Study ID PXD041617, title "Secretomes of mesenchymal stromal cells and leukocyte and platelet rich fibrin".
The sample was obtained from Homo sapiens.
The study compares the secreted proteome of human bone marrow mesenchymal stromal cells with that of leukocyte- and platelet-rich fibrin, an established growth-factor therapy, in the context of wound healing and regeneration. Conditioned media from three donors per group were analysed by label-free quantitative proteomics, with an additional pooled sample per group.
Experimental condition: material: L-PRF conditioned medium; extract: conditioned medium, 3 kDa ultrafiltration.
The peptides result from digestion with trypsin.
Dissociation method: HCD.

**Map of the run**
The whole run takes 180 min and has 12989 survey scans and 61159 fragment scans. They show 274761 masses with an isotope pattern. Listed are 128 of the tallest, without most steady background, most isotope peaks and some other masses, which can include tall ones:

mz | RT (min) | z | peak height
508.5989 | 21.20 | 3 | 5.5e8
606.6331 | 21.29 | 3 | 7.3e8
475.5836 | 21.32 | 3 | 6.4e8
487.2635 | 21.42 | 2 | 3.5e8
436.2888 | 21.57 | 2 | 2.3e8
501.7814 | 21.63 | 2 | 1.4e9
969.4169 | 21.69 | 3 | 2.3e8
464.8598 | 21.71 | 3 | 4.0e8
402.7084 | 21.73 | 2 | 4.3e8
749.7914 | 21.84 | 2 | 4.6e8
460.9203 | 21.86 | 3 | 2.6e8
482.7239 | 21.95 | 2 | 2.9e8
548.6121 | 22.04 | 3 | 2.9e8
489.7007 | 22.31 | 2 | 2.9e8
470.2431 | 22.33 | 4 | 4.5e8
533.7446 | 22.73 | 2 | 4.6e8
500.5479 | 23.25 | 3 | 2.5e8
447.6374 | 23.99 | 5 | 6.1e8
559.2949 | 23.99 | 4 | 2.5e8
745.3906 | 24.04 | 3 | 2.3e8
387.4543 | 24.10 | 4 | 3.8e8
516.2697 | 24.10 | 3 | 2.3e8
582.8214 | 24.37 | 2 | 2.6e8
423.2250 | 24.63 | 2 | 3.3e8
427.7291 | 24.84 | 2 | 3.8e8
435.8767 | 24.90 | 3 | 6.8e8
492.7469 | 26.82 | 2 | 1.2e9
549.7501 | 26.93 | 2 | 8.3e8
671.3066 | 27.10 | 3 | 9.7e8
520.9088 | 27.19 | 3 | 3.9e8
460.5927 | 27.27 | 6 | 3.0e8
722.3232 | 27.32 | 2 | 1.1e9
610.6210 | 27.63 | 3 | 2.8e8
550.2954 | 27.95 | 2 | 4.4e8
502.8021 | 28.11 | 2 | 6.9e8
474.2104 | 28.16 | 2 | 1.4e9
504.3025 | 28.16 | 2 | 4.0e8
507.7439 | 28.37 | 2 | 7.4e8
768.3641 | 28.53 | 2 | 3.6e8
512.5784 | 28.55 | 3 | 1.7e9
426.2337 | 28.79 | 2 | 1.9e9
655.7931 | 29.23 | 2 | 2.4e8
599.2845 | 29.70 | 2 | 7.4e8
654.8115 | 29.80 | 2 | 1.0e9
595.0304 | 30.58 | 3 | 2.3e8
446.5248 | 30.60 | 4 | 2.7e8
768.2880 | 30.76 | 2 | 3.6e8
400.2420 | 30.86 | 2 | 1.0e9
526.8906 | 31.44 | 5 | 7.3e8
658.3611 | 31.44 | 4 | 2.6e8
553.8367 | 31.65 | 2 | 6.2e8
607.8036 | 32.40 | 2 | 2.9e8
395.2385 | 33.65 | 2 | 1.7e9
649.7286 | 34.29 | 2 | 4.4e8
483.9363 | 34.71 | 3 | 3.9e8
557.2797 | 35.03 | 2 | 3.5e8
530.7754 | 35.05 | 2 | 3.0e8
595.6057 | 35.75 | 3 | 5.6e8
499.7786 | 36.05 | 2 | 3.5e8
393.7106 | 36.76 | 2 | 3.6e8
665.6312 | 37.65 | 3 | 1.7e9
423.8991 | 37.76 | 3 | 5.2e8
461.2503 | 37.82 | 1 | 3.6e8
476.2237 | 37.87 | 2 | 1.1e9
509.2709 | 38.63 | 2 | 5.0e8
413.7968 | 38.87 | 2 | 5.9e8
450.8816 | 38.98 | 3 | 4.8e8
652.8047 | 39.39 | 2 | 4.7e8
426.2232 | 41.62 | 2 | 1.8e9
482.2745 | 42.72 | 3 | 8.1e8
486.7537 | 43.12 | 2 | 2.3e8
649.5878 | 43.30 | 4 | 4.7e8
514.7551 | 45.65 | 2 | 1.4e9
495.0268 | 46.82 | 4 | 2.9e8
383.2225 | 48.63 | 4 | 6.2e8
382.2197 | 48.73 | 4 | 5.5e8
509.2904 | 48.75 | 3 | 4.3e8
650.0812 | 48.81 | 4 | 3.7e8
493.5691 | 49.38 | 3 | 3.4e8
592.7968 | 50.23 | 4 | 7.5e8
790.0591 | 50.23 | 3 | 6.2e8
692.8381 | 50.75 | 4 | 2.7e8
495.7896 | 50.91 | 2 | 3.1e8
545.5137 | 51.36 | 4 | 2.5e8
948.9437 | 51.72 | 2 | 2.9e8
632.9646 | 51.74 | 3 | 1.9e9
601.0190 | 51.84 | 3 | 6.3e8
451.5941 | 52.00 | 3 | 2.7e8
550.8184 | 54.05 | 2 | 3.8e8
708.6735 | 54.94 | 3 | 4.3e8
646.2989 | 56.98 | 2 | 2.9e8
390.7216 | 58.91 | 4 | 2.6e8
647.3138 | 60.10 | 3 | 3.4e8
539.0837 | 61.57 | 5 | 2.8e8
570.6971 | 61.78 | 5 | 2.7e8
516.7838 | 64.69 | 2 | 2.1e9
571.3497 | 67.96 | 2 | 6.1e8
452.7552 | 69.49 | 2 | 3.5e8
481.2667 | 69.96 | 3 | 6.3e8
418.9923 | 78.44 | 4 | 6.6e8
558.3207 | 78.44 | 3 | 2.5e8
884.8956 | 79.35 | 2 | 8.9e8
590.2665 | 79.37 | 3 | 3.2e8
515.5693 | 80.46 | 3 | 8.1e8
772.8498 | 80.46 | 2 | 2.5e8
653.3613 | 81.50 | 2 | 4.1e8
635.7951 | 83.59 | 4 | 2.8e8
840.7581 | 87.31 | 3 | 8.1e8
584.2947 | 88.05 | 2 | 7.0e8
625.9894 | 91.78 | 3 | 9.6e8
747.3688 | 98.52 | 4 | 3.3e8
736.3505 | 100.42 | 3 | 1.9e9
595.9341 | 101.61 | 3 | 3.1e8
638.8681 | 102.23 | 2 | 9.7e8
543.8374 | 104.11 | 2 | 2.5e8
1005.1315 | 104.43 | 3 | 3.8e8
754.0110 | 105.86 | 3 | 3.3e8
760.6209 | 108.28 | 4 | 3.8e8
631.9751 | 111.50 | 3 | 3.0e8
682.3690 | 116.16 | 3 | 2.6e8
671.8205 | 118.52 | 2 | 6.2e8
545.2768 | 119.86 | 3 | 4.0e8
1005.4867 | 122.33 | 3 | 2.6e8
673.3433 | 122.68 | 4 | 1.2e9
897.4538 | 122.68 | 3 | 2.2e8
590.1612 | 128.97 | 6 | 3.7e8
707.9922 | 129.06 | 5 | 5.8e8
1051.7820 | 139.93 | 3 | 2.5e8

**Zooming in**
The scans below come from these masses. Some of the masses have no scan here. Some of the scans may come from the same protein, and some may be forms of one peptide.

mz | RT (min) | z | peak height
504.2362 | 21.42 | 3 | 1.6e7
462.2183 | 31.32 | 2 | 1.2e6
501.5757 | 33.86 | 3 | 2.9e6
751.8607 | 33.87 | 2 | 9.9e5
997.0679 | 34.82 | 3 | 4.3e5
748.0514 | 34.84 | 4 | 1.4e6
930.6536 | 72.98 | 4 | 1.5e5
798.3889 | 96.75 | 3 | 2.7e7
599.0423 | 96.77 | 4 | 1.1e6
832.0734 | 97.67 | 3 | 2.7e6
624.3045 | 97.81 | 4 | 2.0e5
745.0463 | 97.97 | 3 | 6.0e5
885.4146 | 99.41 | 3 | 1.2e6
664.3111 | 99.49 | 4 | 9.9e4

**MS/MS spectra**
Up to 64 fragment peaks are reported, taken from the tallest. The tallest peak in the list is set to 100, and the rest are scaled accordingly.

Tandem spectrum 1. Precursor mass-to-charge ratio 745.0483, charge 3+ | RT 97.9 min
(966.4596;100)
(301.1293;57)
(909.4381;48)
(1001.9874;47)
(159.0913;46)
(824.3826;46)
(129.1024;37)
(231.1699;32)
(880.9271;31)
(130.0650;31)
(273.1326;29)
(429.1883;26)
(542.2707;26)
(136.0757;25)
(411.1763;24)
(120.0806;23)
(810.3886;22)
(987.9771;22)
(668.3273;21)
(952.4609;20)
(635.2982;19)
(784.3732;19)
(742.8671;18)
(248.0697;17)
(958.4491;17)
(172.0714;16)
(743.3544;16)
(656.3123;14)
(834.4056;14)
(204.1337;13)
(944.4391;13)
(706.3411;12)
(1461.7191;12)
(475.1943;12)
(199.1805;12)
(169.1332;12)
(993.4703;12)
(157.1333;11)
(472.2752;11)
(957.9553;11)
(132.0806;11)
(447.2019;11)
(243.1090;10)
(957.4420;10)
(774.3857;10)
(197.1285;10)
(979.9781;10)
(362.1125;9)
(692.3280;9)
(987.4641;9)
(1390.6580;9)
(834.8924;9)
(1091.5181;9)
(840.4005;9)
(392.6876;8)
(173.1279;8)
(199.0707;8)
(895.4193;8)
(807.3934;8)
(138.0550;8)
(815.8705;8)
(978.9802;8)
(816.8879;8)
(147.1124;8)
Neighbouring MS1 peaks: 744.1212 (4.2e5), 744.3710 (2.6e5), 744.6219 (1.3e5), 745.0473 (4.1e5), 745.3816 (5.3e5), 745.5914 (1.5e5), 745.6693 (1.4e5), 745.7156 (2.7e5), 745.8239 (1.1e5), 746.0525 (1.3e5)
First choice: HYQINQQWERTYLGNALV (confidence 90%)
From: Fibronectin (FN1, P02751)
Marked peaks: 136.0757 (Imm-Y), 159.0913 (Imm-W), 172.0714 (internal-GN), 231.1699 (y(2)), 243.1090 (internal-NQ), 273.1326 (a(2)), 301.1293 (b(2)), 392.6876 (b(6)²⁺), 411.1763 (b(3)-H2O), 429.1883 (b(3)), 542.2707 (b(4)), 656.3123 (b(5)), 692.3280 (b(10)²⁺), 784.3732 (b(6)), 815.8705 (b(12)-NH3²⁺), 824.3826 (b(12)²⁺), 880.9271 (b(13)²⁺), 909.4381 (b(14)²⁺), 957.9553 (b(15)-NH3²⁺), 958.4491 (b(15)-NH3²⁺+i), 966.4596 (b(15)²⁺), 993.4703 (b(16)-NH3²⁺), 1001.9874 (b(16)²⁺)

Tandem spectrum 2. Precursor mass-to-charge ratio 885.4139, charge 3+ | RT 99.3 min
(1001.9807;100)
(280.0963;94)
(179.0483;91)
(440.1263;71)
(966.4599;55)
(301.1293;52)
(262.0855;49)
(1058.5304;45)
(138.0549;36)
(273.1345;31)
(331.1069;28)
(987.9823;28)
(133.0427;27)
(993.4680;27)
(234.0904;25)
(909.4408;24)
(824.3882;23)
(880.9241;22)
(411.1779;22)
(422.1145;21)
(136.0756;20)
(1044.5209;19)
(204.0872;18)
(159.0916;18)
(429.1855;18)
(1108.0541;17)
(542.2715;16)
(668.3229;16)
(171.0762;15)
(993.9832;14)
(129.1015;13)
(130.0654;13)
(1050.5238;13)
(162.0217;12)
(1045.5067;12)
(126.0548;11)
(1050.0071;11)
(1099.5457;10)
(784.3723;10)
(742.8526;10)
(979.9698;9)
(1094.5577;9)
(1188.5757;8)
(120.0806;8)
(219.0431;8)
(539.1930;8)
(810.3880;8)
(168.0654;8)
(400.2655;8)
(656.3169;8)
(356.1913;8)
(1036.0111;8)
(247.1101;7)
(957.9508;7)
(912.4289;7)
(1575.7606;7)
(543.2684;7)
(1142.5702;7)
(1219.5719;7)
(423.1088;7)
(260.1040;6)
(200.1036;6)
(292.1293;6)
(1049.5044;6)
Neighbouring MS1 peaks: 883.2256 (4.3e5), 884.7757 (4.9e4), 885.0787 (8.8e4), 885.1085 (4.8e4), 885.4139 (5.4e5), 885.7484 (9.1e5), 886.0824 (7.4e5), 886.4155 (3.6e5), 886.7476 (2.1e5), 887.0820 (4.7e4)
Relative to scan 1, the neutral mass is about 421.10 Da heavier. Recurring here: scan 1's b(4), b(5), b(6), b(12)²⁺, b(13)²⁺, b(14)²⁺, b(15)²⁺ and b(16)²⁺.
First choice: HYQINQQWERTYLGNALVC[+57.0215]TC[+57.0215] (confidence 99%)
From: Fibronectin (FN1, P02751)
Marked peaks: 133.0427 (Imm-C(cam)), 136.0756 (Imm-Y), 159.0916 (Imm-W), 179.0483 (y(1)), 260.1040 (internal-VC[+57.0215]), 262.0855 (y(2)-H2O), 273.1345 (a(2)), 280.0963 (y(2)), 292.1293 (internal-YQ), 301.1293 (b(2)), 356.1913 (internal-QIN), 411.1779 (b(3)-H2O), 422.1145 (y(3)-H2O), 429.1855 (b(3)), 440.1263 (y(3)), 539.1930 (y(4)), 542.2715 (b(4)), 656.3169 (b(5)), 742.8526 (b(11)²⁺), 784.3723 (b(6)), 824.3882 (b(12)²⁺), 880.9241 (b(13)²⁺), 909.4408 (b(14)²⁺), 912.4289 (b(7)), 957.9508 (b(15)-NH3²⁺), 966.4599 (b(15)²⁺), 993.4680 (b(16)-NH3²⁺), 1001.9807 (b(16)²⁺), 1049.5044 (b(17)-H2O²⁺), 1050.0071 (b(17)-NH3²⁺), 1058.5304 (b(17)²⁺), 1099.5457 (b(18)-NH3²⁺), 1108.0541 (b(18)²⁺)

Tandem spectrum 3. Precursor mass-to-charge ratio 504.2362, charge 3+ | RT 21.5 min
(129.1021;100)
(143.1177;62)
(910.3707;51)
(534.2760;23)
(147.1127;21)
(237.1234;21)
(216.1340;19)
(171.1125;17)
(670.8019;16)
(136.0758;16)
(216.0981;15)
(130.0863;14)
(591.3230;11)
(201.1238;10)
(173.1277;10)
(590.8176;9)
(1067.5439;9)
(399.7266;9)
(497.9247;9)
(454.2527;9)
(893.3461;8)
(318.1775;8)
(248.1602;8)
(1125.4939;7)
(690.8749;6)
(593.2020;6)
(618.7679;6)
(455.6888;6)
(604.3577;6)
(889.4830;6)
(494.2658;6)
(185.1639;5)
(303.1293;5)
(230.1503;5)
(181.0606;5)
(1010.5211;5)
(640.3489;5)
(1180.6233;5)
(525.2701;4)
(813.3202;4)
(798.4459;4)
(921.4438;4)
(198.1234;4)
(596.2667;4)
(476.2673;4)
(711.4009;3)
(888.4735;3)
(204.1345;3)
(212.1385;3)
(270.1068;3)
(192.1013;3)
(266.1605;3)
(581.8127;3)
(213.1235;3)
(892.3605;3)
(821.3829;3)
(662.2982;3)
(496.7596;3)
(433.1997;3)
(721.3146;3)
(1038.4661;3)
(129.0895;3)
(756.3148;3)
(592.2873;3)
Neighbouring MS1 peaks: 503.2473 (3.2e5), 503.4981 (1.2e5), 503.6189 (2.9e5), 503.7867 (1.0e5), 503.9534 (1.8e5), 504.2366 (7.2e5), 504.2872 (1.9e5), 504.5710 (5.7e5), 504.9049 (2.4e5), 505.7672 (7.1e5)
First choice: AVSQSKPGC[+57.0215]YDNGK (confidence 99%)
From: Fibronectin (FN1, P02751)
Marked peaks: 129.1021 (y(1)-H2O), 130.0863 (y(1)-NH3), 136.0758 (Imm-Y), 143.1177 (a(2)), 147.1127 (y(1)), 171.1125 (b(2)), 198.1234 (internal-SK-H2O), 204.1345 (y(2)), 216.0981 (internal-SQ), 216.1340 (internal-SK), 230.1503 (a(3)), 303.1293 (internal-SQS), 318.1775 (y(3)), 433.1997 (y(4)), 455.6888 (y(8)²⁺), 593.2020 (internal-PGC[+57.0215]YD), 596.2667 (y(5)), 618.7679 (y(11)-NH3²⁺), 670.8019 (y(12)²⁺), 813.3202 (y(7)), 892.3605 (y(8)-H2O), 893.3461 (y(8)-NH3), 910.3707 (y(8)), 1038.4661 (y(9)), 1125.4939 (y(10))

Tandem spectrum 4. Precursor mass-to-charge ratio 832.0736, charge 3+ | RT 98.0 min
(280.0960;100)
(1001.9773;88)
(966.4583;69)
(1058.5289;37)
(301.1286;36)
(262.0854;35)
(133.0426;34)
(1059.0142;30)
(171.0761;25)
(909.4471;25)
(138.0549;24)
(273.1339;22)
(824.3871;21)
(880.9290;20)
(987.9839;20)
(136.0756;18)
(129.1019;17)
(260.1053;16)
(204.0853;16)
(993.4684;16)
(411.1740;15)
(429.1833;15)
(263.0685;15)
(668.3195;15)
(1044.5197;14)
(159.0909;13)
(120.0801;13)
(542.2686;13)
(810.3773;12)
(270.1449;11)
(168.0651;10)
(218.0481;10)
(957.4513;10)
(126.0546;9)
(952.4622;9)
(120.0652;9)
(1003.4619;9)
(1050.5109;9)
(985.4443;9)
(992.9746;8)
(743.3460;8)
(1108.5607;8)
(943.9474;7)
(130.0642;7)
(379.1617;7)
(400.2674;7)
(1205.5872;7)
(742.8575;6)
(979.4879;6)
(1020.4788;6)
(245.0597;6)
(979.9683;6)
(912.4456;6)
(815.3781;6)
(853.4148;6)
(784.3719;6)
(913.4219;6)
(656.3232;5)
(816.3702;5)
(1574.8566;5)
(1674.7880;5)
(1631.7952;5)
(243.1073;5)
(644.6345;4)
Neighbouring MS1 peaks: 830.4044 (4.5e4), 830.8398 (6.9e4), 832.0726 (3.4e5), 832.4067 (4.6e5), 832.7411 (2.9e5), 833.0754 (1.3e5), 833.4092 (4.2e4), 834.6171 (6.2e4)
Relative to scan 2, the neutral mass is about 160.02 Da lighter. The peaks in common include that scan's b(7), b(11)²⁺, b(12)²⁺, b(13)²⁺, b(14)²⁺, b(15)²⁺, b(16)²⁺ and b(17)²⁺. Shifted by that mass: that scan's y(4) to 379.1617 (y(3) here).
First choice: HYQINQQWERTYLGNALVC[+57.0215]T (confidence 99%)
From: Fibronectin (FN1, P02751)
Marked peaks: 120.0652 (y(1)), 133.0426 (Imm-C(cam)), 136.0756 (Imm-Y), 159.0909 (Imm-W), 243.1073 (internal-NQ), 260.1053 (internal-VC[+57.0215]), 262.0854 (y(2)-H2O), 273.1339 (a(2)), 280.0960 (y(2)), 301.1286 (b(2)), 379.1617 (y(3)), 411.1740 (b(3)-H2O), 429.1833 (b(3)), 542.2686 (b(4)), 656.3232 (b(5)), 742.8575 (b(11)²⁺), 784.3719 (b(6)), 815.3781 (b(12)-H2O²⁺), 824.3871 (b(12)²⁺), 880.9290 (b(13)²⁺), 909.4471 (b(14)²⁺), 912.4456 (b(7)), 957.4513 (b(15)-H2O²⁺), 966.4583 (b(15)²⁺), 992.9746 (b(16)-H2O²⁺), 993.4684 (y(9)-NH3), 1001.9773 (b(16)²⁺), 1058.5289 (b(17)²⁺)

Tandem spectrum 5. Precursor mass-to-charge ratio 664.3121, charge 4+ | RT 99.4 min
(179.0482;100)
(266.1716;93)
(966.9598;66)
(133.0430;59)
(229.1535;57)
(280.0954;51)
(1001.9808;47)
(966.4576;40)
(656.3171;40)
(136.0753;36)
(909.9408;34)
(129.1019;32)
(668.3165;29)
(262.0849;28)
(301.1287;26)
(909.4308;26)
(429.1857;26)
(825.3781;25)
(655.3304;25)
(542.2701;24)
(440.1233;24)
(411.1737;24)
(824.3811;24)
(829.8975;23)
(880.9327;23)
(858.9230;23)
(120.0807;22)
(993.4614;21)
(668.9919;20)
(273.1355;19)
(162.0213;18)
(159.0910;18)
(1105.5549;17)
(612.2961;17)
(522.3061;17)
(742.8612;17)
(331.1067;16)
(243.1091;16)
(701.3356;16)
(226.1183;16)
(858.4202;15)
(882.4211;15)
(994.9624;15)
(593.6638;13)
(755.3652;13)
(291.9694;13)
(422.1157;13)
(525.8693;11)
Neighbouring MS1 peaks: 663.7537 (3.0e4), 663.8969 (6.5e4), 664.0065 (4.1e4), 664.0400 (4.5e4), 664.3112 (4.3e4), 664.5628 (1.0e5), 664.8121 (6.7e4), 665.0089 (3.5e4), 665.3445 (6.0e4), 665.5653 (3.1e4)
The same neutral mass as scan 2, at another charge and at about the same time. Shared peaks include that scan's b(12)²⁺, b(13)²⁺, b(14)²⁺, b(15)²⁺, b(16)²⁺, y(1), y(2) and y(3).
First choice: HYQINQQWERTYLGNALVC[+57.0215]TC[+57.0215] (confidence 99%)
From: Fibronectin (FN1, P02751)
Marked peaks: 133.0430 (Imm-C(cam)), 136.0753 (Imm-Y), 159.0910 (Imm-W), 179.0482 (y(1)), 243.1091 (internal-NQ), 262.0849 (y(2)-H2O), 273.1355 (a(2)), 280.0954 (y(2)), 301.1287 (b(2)), 411.1737 (b(3)-H2O), 422.1157 (y(3)-H2O), 429.1857 (b(3)), 440.1233 (y(3)), 542.2701 (b(4)), 656.3171 (b(5)), 668.3165 (b(16)³⁺), 742.8612 (b(11)²⁺), 824.3811 (b(12)²⁺), 880.9327 (b(13)²⁺), 909.4308 (b(14)²⁺), 909.9408 (b(14)²⁺+i), 966.4576 (b(15)²⁺), 966.9598 (b(15)²⁺+i), 993.4614 (b(16)-NH3²⁺), 1001.9808 (b(16)²⁺)

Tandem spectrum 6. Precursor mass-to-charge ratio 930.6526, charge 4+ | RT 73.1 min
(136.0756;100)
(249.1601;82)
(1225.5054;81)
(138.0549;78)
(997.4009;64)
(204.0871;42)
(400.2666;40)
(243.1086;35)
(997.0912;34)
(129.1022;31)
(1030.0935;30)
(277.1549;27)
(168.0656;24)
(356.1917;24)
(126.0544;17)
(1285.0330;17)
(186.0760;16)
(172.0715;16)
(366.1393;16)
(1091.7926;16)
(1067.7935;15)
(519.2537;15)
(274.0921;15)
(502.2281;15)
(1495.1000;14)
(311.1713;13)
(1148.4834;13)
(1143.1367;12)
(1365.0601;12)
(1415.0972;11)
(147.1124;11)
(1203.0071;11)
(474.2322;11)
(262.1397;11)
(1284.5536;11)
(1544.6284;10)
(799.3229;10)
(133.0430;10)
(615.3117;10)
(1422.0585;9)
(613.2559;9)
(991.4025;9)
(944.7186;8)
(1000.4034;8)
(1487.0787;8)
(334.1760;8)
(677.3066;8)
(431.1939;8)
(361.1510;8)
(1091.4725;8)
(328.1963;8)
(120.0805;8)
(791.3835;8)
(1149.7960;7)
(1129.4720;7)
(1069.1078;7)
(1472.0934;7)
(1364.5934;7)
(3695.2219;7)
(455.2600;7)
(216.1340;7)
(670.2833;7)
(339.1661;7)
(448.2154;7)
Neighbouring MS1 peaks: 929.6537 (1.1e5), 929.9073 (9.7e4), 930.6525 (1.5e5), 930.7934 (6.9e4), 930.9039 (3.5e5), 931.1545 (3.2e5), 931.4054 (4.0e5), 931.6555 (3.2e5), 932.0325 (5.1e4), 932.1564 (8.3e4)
First choice: YLGNALVC[+57.0215]TC[+57.0215]YGGSRGFNC[+57.0215]ESKPEAEETC[+57.0215]FDK (confidence 90%)
From: Fibronectin (FN1, P02751)
Marked peaks: 120.0805 (Imm-F), 129.1022 (y(1)-H2O), 133.0430 (Imm-C(cam)), 136.0756 (Imm-Y), 147.1124 (y(1)), 172.0715 (internal-GN), 216.1340 (internal-SK), 243.1086 (internal-GNA), 249.1601 (a(2)), 262.1397 (y(2)), 277.1549 (b(2)), 334.1760 (b(3)), 356.1917 (internal-LGNA), 361.1510 (internal-VC[+57.0215]T), 431.1939 (b(4)-NH3), 448.2154 (b(4)), 502.2281 (b(5)-NH3), 519.2537 (b(5)), 613.2559 (y(10)²⁺), 615.3117 (b(6)-NH3), 670.2833 (y(5)), 677.3066 (y(11)²⁺), 799.3229 (y(6)), 1030.0935 (y(26)³⁺), 1067.7935 (y(27)³⁺), 1091.4725 (y(28)³⁺), 1129.4720 (y(29)³⁺), 1148.4834 (y(30)³⁺), 1203.0071 (y(21)²⁺), 1225.5054 (y(10)), 1284.5536 (y(22)²⁺), 1415.0972 (y(24)²⁺), 1495.1000 (y(25)²⁺), 1544.6284 (y(26)²⁺)

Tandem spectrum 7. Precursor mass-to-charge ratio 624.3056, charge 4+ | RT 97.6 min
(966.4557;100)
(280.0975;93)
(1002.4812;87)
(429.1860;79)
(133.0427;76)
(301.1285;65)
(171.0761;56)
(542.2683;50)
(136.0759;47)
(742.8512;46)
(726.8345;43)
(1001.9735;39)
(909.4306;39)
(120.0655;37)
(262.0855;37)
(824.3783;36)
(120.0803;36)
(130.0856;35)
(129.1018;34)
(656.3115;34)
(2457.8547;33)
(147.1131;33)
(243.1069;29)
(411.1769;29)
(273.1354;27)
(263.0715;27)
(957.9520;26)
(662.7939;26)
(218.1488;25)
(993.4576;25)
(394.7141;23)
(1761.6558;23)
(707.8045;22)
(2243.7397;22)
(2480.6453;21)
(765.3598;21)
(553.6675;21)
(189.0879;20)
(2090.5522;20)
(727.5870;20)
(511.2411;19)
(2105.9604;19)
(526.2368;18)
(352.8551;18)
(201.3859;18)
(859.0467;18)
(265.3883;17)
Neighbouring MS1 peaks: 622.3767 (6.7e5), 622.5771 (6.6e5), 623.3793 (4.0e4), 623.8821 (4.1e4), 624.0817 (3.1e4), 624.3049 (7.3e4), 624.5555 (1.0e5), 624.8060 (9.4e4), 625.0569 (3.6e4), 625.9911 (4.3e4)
Same neutral mass as scan 4, at another charge and at about the same time. The peaks in common include that scan's b(5), b(11)²⁺, b(12)²⁺, b(14)²⁺, b(15)²⁺, b(16)²⁺, y(1) and y(2).
First choice: HYQINQQWERTYLGNALVC[+57.0215]T (confidence 99%)
From: Fibronectin (FN1, P02751)
Marked peaks: 120.0655 (y(1)), 133.0427 (Imm-C(cam)), 136.0759 (Imm-Y), 243.1069 (internal-NQ), 262.0855 (y(2)-H2O), 273.1354 (a(2)), 280.0975 (y(2)), 301.1285 (b(2)), 411.1769 (b(3)-H2O), 429.1860 (b(3)), 542.2683 (b(4)), 656.3115 (b(5)), 742.8512 (b(11)²⁺), 824.3783 (b(12)²⁺), 909.4306 (b(14)²⁺), 957.9520 (b(15)-NH3²⁺), 966.4557 (b(15)²⁺), 993.4576 (y(9)-NH3), 1001.9735 (b(16)²⁺), 1002.4812 (b(16)²⁺+i)

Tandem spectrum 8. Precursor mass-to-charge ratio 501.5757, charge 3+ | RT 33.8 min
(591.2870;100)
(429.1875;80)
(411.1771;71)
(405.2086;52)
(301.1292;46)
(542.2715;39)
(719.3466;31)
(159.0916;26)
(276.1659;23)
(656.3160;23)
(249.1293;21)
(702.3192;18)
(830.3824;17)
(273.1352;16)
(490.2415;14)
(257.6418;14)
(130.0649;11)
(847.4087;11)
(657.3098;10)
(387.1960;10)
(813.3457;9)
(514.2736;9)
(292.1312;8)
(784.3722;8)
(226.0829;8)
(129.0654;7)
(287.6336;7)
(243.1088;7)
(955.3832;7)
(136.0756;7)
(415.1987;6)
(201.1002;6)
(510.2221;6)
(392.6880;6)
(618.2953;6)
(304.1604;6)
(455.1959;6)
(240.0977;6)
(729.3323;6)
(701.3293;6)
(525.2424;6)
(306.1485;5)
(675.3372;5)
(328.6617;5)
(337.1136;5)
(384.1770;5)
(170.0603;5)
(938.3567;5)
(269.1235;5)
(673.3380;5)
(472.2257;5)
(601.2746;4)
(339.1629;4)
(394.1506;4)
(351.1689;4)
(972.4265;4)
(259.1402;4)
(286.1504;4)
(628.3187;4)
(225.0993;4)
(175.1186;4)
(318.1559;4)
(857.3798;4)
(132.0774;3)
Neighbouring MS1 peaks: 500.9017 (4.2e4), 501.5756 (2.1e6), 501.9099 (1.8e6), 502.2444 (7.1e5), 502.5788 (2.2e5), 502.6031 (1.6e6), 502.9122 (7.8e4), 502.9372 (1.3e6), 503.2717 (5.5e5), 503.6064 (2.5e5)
Compared with scan 1, the neutral mass is about 730.42 Da lighter. Shared peaks include scan 1's b(2), b(3), b(4), b(5), b(6) and b(6)²⁺.
First choice: HYQINQQWERT (confidence 99%)
From: Fibronectin (FN1, P02751)
Marked peaks: 136.0756 (Imm-Y), 159.0916 (Imm-W), 243.1088 (internal-NQ), 259.1402 (y(2)-NH3), 273.1352 (a(2)), 276.1659 (y(2)), 286.1504 (internal-ER), 287.6336 (y(4)-NH3²⁺), 292.1312 (internal-YQ), 301.1292 (b(2)), 328.6617 (b(5)²⁺), 351.1689 (y(5)-H2O²⁺), 384.1770 (b(6)-NH3²⁺), 387.1960 (y(3)-H2O), 392.6880 (b(6)²⁺), 405.2086 (y(3)), 411.1771 (b(3)-H2O), 415.1987 (y(6)-H2O²⁺), 429.1875 (b(3)), 472.2257 (y(7)-H2O²⁺), 514.2736 (a(4)), 525.2424 (b(4)-NH3), 542.2715 (b(4)), 591.2870 (y(4)), 628.3187 (a(5)), 656.3160 (b(5)), 701.3293 (y(5)-H2O), 702.3192 (y(5)-NH3), 719.3466 (y(5)), 784.3722 (b(6)), 830.3824 (y(6)-NH3), 847.4087 (y(6))

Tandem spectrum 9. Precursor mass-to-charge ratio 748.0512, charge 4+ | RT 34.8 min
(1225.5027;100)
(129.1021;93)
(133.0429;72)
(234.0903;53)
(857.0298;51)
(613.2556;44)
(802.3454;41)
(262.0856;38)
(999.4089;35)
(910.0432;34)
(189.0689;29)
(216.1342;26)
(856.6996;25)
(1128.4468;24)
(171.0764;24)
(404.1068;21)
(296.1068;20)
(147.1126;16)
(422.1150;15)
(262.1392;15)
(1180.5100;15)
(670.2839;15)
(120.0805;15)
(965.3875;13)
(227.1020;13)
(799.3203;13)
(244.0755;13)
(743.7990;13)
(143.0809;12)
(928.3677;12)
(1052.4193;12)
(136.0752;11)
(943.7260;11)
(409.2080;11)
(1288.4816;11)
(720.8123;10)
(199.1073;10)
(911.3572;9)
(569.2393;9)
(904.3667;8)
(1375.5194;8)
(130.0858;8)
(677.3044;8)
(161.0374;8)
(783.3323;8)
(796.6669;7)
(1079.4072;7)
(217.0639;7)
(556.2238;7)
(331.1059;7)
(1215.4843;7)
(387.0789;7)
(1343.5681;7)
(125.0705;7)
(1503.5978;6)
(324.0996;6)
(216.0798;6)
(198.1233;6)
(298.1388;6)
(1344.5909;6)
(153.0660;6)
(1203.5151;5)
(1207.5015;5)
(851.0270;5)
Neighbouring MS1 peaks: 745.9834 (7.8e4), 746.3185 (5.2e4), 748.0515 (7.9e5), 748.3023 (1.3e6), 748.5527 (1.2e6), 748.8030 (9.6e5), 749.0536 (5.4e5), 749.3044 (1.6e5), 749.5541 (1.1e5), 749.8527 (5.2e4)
Relative to scan 6, this peptide measures about 730.41 Da lighter. Recurring here: that scan's y(1), y(2), y(5), y(6), y(10), y(10)²⁺ and y(11)²⁺.
First choice: C[+57.0215]TC[+57.0215]YGGSRGFNC[+57.0215]ESKPEAEETC[+57.0215]FDK (confidence 99%)
From: Fibronectin (FN1, P02751)
Marked peaks: 120.0805 (Imm-F), 129.1021 (y(1)-H2O), 130.0858 (y(1)-NH3), 133.0429 (a(1)), 136.0752 (Imm-Y), 147.1126 (y(1)), 198.1233 (internal-SK-H2O), 199.1073 (internal-PE-CO), 216.1342 (internal-SK), 227.1020 (internal-PE), 234.0903 (a(2)), 244.0755 (b(2)-H2O), 262.0856 (b(2)), 262.1392 (y(2)), 296.1068 (internal-C[+57.0215]Y-CO), 298.1388 (internal-PEA), 324.0996 (internal-C[+57.0215]Y), 404.1068 (b(3)-H2O), 409.2080 (y(3)), 422.1150 (b(3)), 556.2238 (y(9)-NH3²⁺), 569.2393 (y(4)), 613.2556 (y(10)²⁺), 670.2839 (y(5)), 677.3044 (y(11)²⁺), 720.8123 (y(12)²⁺), 743.7990 (prec-NH3⁴⁺), 783.3323 (y(20)³⁺), 799.3203 (y(6)), 802.3454 (y(21)³⁺), 856.6996 (y(22)³⁺), 857.0298 (y(22)³⁺+i), 910.0432 (y(23)³⁺), 911.3572 (y(7)-NH3), 928.3677 (y(7)), 943.7260 (y(24)³⁺), 999.4089 (y(8)), 1128.4468 (y(9)), 1207.5015 (y(10)-H2O), 1225.5027 (y(10))

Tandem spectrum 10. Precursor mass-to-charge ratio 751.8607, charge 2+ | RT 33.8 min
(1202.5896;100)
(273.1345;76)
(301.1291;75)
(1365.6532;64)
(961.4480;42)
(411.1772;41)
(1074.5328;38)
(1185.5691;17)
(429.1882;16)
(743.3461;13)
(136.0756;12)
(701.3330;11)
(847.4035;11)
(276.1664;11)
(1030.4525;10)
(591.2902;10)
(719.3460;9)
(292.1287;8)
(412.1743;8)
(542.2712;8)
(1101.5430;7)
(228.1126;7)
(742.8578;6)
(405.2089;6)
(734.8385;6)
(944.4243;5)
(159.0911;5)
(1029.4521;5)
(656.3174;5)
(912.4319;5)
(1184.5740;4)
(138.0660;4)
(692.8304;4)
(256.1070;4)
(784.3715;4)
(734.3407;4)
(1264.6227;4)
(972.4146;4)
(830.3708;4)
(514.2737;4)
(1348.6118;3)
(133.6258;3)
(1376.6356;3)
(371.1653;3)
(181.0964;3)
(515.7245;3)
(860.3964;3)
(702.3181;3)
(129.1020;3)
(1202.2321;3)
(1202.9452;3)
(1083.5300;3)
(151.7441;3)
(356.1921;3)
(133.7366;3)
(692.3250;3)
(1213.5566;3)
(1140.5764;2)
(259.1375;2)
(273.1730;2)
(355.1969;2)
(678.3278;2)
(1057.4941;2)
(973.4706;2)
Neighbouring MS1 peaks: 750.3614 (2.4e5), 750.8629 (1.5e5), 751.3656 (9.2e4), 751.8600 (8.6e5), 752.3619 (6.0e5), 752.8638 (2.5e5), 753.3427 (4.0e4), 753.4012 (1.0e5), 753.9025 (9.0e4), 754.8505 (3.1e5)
Same neutral mass as scan 8, in a different charge state and at about the same time. Shared peaks include that scan's b(4), b(5), b(6), y(2), y(3), y(4), y(5) and y(6).
First choice: HYQINQQWERT (confidence 99%)
From: Fibronectin (FN1, P02751)
Marked peaks: 136.0756 (Imm-Y), 159.0911 (Imm-W), 259.1375 (y(2)-NH3), 273.1345 (a(2)), 276.1664 (y(2)), 292.1287 (internal-YQ), 301.1291 (b(2)), 356.1921 (internal-QIN), 371.1653 (internal-NQQ), 405.2089 (y(3)), 411.1772 (b(3)-H2O), 429.1882 (b(3)), 514.2737 (a(4)), 542.2712 (b(4)), 591.2902 (y(4)), 656.3174 (b(5)), 692.3250 (b(10)²⁺), 692.8304 (b(10)²⁺+i), 701.3330 (y(5)-H2O), 702.3181 (y(5)-NH3), 719.3460 (y(5)), 742.8578 (prec-H2O²⁺), 743.3461 (prec-NH3²⁺), 784.3715 (b(6)), 830.3708 (y(6)-NH3), 847.4035 (y(6)), 912.4319 (b(7)), 944.4243 (y(7)-NH3), 961.4480 (y(7)), 1074.5328 (y(8)), 1184.5740 (y(9)-H2O), 1185.5691 (y(9)-NH3), 1202.5896 (y(9)), 1365.6532 (y(10))

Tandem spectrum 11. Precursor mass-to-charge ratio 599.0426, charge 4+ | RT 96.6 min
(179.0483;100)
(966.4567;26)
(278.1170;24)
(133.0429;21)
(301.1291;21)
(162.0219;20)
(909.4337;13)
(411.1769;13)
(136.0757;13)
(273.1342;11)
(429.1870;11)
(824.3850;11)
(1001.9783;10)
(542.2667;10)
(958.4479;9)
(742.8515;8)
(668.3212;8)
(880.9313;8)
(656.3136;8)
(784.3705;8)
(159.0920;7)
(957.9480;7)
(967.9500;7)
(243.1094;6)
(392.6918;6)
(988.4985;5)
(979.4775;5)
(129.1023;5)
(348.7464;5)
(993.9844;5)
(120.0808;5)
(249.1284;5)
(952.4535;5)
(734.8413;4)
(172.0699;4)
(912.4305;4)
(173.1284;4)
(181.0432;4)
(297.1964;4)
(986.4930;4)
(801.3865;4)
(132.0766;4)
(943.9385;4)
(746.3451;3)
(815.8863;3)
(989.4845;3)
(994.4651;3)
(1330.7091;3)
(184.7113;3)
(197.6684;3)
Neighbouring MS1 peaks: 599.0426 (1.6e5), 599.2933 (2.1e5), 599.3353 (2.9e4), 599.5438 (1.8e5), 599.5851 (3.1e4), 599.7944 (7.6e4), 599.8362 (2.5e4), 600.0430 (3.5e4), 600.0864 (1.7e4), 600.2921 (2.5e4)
Relative to scan 7, this peptide measures about 101.05 Da lighter. Recurring here: scan 7's b(2), b(3), b(4), b(5), b(11)²⁺, b(12)²⁺, b(15)²⁺ and b(16)²⁺. Shifted by that mass: that scan's y(2) to 179.0483 (y(1) here).
First choice: HYQINQQWERTYLGNALVC[+57.0215] (confidence 99%)
From: Fibronectin (FN1, P02751)
Marked peaks: 133.0429 (Imm-C(cam)), 136.0757 (Imm-Y), 159.0920 (Imm-W), 172.0699 (internal-GN), 179.0483 (y(1)), 243.1094 (internal-NQ), 273.1342 (a(2)), 278.1170 (y(2)), 301.1291 (b(2)), 392.6918 (b(6)²⁺), 411.1769 (b(3)-H2O), 429.1870 (b(3)), 542.2667 (b(4)), 656.3136 (b(5)), 668.3212 (b(16)³⁺), 742.8515 (b(11)²⁺), 784.3705 (b(6)), 824.3850 (b(12)²⁺), 880.9313 (b(13)²⁺), 912.4305 (b(7)), 957.9480 (b(15)-NH3²⁺), 958.4479 (b(15)-NH3²⁺+i), 966.4567 (b(15)²⁺), 1001.9783 (b(16)²⁺)

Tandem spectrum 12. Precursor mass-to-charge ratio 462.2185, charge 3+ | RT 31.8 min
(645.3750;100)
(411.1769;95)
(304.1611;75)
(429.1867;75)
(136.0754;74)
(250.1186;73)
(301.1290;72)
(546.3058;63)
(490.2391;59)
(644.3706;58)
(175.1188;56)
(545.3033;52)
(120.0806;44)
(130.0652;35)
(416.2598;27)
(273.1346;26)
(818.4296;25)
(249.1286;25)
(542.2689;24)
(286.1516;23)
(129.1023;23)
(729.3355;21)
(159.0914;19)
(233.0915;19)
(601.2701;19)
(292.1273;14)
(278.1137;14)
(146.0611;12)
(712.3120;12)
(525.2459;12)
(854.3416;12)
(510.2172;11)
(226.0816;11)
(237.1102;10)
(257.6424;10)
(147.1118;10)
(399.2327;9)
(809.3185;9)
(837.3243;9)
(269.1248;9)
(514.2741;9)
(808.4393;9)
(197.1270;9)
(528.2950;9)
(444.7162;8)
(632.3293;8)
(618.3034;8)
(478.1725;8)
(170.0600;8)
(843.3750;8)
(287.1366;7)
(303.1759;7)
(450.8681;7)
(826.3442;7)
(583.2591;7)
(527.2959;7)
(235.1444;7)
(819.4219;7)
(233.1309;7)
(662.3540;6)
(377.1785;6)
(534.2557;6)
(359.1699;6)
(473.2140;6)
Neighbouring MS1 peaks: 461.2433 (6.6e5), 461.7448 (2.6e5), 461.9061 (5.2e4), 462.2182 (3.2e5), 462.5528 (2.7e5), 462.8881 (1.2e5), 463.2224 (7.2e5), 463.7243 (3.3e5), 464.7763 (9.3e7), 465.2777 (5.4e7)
First choice: HYQINQQ[-17.0265]WER (confidence 40%) / HYQINQ[-17.0265]QWER (confidence 30%) / none of these (confidence 30%)
From: Fibronectin (FN1, P02751), if the peptide is right
Marked peaks (first sequence): 136.0754 (Imm-Y), 159.0914 (Imm-W), 175.1188 (y(1)), 237.1102 (y(3)-NH3²⁺), 273.1346 (a(2)), 286.1516 (y(2)-H2O), 287.1366 (y(2)-NH3), 292.1273 (internal-YQ), 301.1290 (b(2)), 304.1611 (y(2)), 411.1769 (b(3)-H2O), 429.1867 (b(3)), 473.2140 (y(3)-NH3), 490.2391 (y(3)), 514.2741 (a(4)), 525.2459 (b(4)-NH3), 542.2689 (b(4)), 583.2591 (y(4)-H2O), 601.2701 (y(4)), 712.3120 (y(5)-NH3), 729.3355 (y(5)), 826.3442 (y(6)-NH3), 843.3750 (y(6))

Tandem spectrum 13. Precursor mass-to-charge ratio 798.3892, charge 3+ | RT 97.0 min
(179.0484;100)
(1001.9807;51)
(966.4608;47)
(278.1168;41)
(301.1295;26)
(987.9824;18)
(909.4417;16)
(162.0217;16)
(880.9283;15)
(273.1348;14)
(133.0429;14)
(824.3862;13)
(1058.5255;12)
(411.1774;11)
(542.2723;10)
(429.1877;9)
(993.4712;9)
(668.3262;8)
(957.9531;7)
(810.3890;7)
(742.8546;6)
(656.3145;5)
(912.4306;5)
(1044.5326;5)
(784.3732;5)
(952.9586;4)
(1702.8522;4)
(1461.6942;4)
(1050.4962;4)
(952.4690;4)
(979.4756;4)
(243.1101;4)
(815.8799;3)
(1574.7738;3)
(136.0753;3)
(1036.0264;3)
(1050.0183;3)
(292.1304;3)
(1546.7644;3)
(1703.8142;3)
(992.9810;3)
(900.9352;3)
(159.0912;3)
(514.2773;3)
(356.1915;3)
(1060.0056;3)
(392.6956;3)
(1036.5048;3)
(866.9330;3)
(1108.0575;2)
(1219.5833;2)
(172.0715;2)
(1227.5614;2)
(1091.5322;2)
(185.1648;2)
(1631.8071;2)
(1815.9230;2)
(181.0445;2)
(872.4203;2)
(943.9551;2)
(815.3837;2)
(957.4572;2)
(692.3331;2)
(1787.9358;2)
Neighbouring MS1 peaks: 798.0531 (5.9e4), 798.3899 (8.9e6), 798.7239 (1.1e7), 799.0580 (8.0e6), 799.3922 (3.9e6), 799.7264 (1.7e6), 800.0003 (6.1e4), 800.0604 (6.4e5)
The same neutral mass as scan 11, at another charge and at about the same time. Recurring here: that scan's b(7), b(11)²⁺, b(12)²⁺, b(13)²⁺, b(15)²⁺, b(16)²⁺, y(1) and y(2).
First choice: HYQINQQWERTYLGNALVC[+57.0215] (confidence 99%)
From: Fibronectin (FN1, P02751)
Marked peaks: 133.0429 (Imm-C(cam)), 136.0753 (Imm-Y), 159.0912 (Imm-W), 172.0715 (internal-GN), 179.0484 (y(1)), 243.1101 (internal-NQ), 273.1348 (a(2)), 278.1168 (y(2)), 292.1304 (internal-YQ), 301.1295 (b(2)), 356.1915 (internal-QIN), 411.1774 (b(3)-H2O), 429.1877 (b(3)), 514.2773 (a(4)), 542.2723 (b(4)), 656.3145 (b(5)), 692.3331 (b(10)²⁺), 742.8546 (b(11)²⁺), 784.3732 (b(6)), 815.3837 (b(12)-H2O²⁺), 815.8799 (b(12)-NH3²⁺), 824.3862 (b(12)²⁺), 872.4203 (b(13)-NH3²⁺), 880.9283 (b(13)²⁺), 909.4417 (y(8)), 912.4306 (b(7)), 957.4572 (b(15)-H2O²⁺), 957.9531 (b(15)-NH3²⁺), 966.4608 (b(15)²⁺), 992.9810 (b(16)-H2O²⁺), 993.4712 (y(9)-NH3), 1001.9807 (b(16)²⁺), 1058.5255 (b(17)²⁺), 1108.0575 (b(18)²⁺), 1227.5614 (b(9))

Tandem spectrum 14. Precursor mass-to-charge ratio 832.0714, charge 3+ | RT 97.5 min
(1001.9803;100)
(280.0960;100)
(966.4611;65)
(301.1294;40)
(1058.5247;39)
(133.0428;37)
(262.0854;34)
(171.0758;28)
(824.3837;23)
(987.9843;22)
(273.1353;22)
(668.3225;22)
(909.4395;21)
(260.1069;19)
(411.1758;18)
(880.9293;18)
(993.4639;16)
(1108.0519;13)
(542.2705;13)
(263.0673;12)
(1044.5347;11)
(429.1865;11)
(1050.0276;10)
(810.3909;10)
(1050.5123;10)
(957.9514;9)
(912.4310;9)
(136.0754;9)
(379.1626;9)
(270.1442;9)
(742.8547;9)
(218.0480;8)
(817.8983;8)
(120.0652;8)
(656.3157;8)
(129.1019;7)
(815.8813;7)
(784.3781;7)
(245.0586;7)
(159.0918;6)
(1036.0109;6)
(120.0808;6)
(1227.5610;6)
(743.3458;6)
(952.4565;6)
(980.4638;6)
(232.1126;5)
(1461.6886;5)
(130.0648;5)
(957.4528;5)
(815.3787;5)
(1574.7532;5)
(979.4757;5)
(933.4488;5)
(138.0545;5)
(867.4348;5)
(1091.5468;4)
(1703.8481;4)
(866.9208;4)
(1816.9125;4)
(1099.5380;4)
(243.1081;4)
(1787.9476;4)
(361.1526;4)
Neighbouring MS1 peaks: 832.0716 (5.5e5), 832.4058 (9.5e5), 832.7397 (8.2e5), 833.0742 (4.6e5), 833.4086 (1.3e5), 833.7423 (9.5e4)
Same neutral mass as scan 7, at another charge and at about the same time. The peaks in common include that scan's b(5), b(11)²⁺, b(12)²⁺, b(14)²⁺, b(15)²⁺, b(16)²⁺, y(1) and y(2).
First choice: HYQINQQWERTYLGNALVC[+57.0215]T (confidence 99%)
From: Fibronectin (FN1, P02751)
Marked peaks: 120.0652 (y(1)), 133.0428 (Imm-C(cam)), 136.0754 (Imm-Y), 159.0918 (Imm-W), 232.1126 (internal-VC[+57.0215]-CO), 243.1081 (internal-NQ), 260.1069 (internal-VC[+57.0215]), 262.0854 (y(2)-H2O), 273.1353 (a(2)), 280.0960 (y(2)), 301.1294 (b(2)), 361.1526 (y(3)-H2O), 379.1626 (y(3)), 411.1758 (b(3)-H2O), 429.1865 (b(3)), 542.2705 (b(4)), 656.3157 (b(5)), 742.8547 (b(11)²⁺), 784.3781 (b(6)), 815.3787 (b(12)-H2O²⁺), 815.8813 (b(12)-NH3²⁺), 824.3837 (b(12)²⁺), 880.9293 (b(13)²⁺), 909.4395 (b(14)²⁺), 912.4310 (b(7)), 957.4528 (b(15)-H2O²⁺), 957.9514 (b(15)-NH3²⁺), 966.4611 (b(15)²⁺), 993.4639 (y(9)-NH3), 1001.9803 (b(16)²⁺), 1058.5247 (b(17)²⁺), 1099.5380 (b(18)-NH3²⁺), 1108.0519 (b(18)²⁺), 1227.5610 (b(9))

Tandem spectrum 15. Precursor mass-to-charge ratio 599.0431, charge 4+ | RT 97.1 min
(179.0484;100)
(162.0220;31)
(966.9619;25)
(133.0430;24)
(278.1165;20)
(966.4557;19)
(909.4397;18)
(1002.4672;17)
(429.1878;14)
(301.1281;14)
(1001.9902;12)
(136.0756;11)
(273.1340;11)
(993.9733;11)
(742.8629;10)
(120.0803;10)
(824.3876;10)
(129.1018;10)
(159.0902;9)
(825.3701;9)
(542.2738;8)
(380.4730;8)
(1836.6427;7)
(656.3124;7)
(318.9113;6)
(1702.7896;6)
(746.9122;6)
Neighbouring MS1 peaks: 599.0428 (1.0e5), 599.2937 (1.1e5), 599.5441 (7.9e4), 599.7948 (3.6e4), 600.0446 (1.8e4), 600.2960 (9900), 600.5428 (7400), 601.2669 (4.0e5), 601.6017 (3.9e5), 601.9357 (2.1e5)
Same precursor as scan 11. Recurring here: scan 11's b(4), b(5), b(11)²⁺, b(12)²⁺, b(15)²⁺, b(16)²⁺, y(1) and y(2).
First choice: HYQINQQWERTYLGNALVC[+57.0215] (confidence 99%)
From: Fibronectin (FN1, P02751)
Marked peaks: 133.0430 (Imm-C(cam)), 136.0756 (Imm-Y), 159.0902 (Imm-W), 179.0484 (y(1)), 273.1340 (a(2)), 278.1165 (y(2)), 301.1281 (b(2)), 429.1878 (b(3)), 542.2738 (b(4)), 656.3124 (b(5)), 742.8629 (b(11)²⁺), 824.3876 (b(12)²⁺), 909.4397 (y(8)), 966.4557 (b(15)²⁺), 966.9619 (b(15)²⁺+i), 1001.9902 (b(16)²⁺)

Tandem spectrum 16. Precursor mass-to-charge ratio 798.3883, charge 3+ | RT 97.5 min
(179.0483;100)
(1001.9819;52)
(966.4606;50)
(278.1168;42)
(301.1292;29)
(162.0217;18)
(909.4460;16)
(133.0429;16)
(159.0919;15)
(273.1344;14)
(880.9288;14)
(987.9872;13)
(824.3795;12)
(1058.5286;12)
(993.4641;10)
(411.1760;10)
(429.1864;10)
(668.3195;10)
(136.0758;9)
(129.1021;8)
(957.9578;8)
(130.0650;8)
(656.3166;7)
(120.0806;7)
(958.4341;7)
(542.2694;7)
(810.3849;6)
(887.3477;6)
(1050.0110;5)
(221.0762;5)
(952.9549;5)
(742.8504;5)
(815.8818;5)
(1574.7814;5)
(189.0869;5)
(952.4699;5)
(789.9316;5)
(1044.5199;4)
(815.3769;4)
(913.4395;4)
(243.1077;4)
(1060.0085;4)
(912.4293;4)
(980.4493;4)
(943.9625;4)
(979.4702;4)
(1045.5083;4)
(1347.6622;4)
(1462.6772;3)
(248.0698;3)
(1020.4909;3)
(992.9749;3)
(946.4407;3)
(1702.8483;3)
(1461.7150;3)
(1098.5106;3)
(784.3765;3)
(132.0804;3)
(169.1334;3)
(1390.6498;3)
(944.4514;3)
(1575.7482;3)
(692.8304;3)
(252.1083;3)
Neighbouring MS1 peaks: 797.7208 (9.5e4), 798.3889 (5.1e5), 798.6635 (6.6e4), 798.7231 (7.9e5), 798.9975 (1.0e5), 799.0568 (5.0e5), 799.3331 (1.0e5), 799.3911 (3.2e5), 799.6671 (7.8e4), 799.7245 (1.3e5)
Same neutral mass as scan 15, at another charge and at about the same time. Recurring here: scan 15's b(5), b(11)²⁺, b(12)²⁺, b(15)²⁺, b(16)²⁺, y(1), y(2) and y(8).
First choice: HYQINQQWERTYLGNALVC[+57.0215] (confidence 99%)
From: Fibronectin (FN1, P02751)
Marked peaks: 133.0429 (Imm-C(cam)), 136.0758 (Imm-Y), 159.0919 (Imm-W), 179.0483 (y(1)), 243.1077 (internal-NQ), 273.1344 (a(2)), 278.1168 (y(2)), 301.1292 (b(2)), 411.1760 (b(3)-H2O), 429.1864 (b(3)), 542.2694 (b(4)), 656.3166 (b(5)), 742.8504 (b(11)²⁺), 784.3765 (b(6)), 815.3769 (b(12)-H2O²⁺), 815.8818 (b(12)-NH3²⁺), 824.3795 (b(12)²⁺), 880.9288 (b(13)²⁺), 909.4460 (y(8)), 912.4293 (b(7)), 913.4395 (b(7)+i), 957.9578 (b(15)-NH3²⁺), 966.4606 (b(15)²⁺), 992.9749 (b(16)-H2O²⁺), 993.4641 (y(9)-NH3), 1001.9819 (b(16)²⁺), 1050.0110 (b(17)-NH3²⁺), 1058.5286 (b(17)²⁺), 1098.5106 (b(8))

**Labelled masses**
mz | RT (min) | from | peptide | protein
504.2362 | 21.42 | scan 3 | AVSQSKPGC[+57.0215]YDNGK | FN1
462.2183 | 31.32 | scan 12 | HYQINQQ[-17.0265]WER (only a guess) | FN1, if the peptide is right
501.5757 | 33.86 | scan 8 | HYQINQQWERT | FN1
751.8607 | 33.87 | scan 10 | HYQINQQWERT | FN1
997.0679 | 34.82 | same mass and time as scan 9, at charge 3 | C[+57.0215]TC[+57.0215]YGGSRGFNC[+57.0215]ESKPEAEETC[+57.0215]FDK | FN1
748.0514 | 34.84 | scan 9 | C[+57.0215]TC[+57.0215]YGGSRGFNC[+57.0215]ESKPEAEETC[+57.0215]FDK | FN1
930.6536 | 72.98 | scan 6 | YLGNALVC[+57.0215]TC[+57.0215]YGGSRGFNC[+57.0215]ESKPEAEETC[+57.0215]FDK | FN1
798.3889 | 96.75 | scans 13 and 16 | HYQINQQWERTYLGNALVC[+57.0215] | FN1
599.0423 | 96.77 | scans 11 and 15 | HYQINQQWERTYLGNALVC[+57.0215] | FN1
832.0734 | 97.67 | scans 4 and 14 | HYQINQQWERTYLGNALVC[+57.0215]T | FN1
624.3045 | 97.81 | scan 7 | HYQINQQWERTYLGNALVC[+57.0215]T | FN1
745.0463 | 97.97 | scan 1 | HYQINQQWERTYLGNALV | FN1
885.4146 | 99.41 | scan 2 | HYQINQQWERTYLGNALVC[+57.0215]TC[+57.0215] | FN1
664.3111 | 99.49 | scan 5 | HYQINQQWERTYLGNALVC[+57.0215]TC[+57.0215] | FN1

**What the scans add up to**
- Scans 1, 2, 3, 4, 5, 6, 7, 8, 9, 10, 11, 13, 14, 15 and 16: 8 peptides of Fibronectin (FN1, P02751). These scans cover residues 44-100 of its 2477 residues. Scan 12 may belong here too.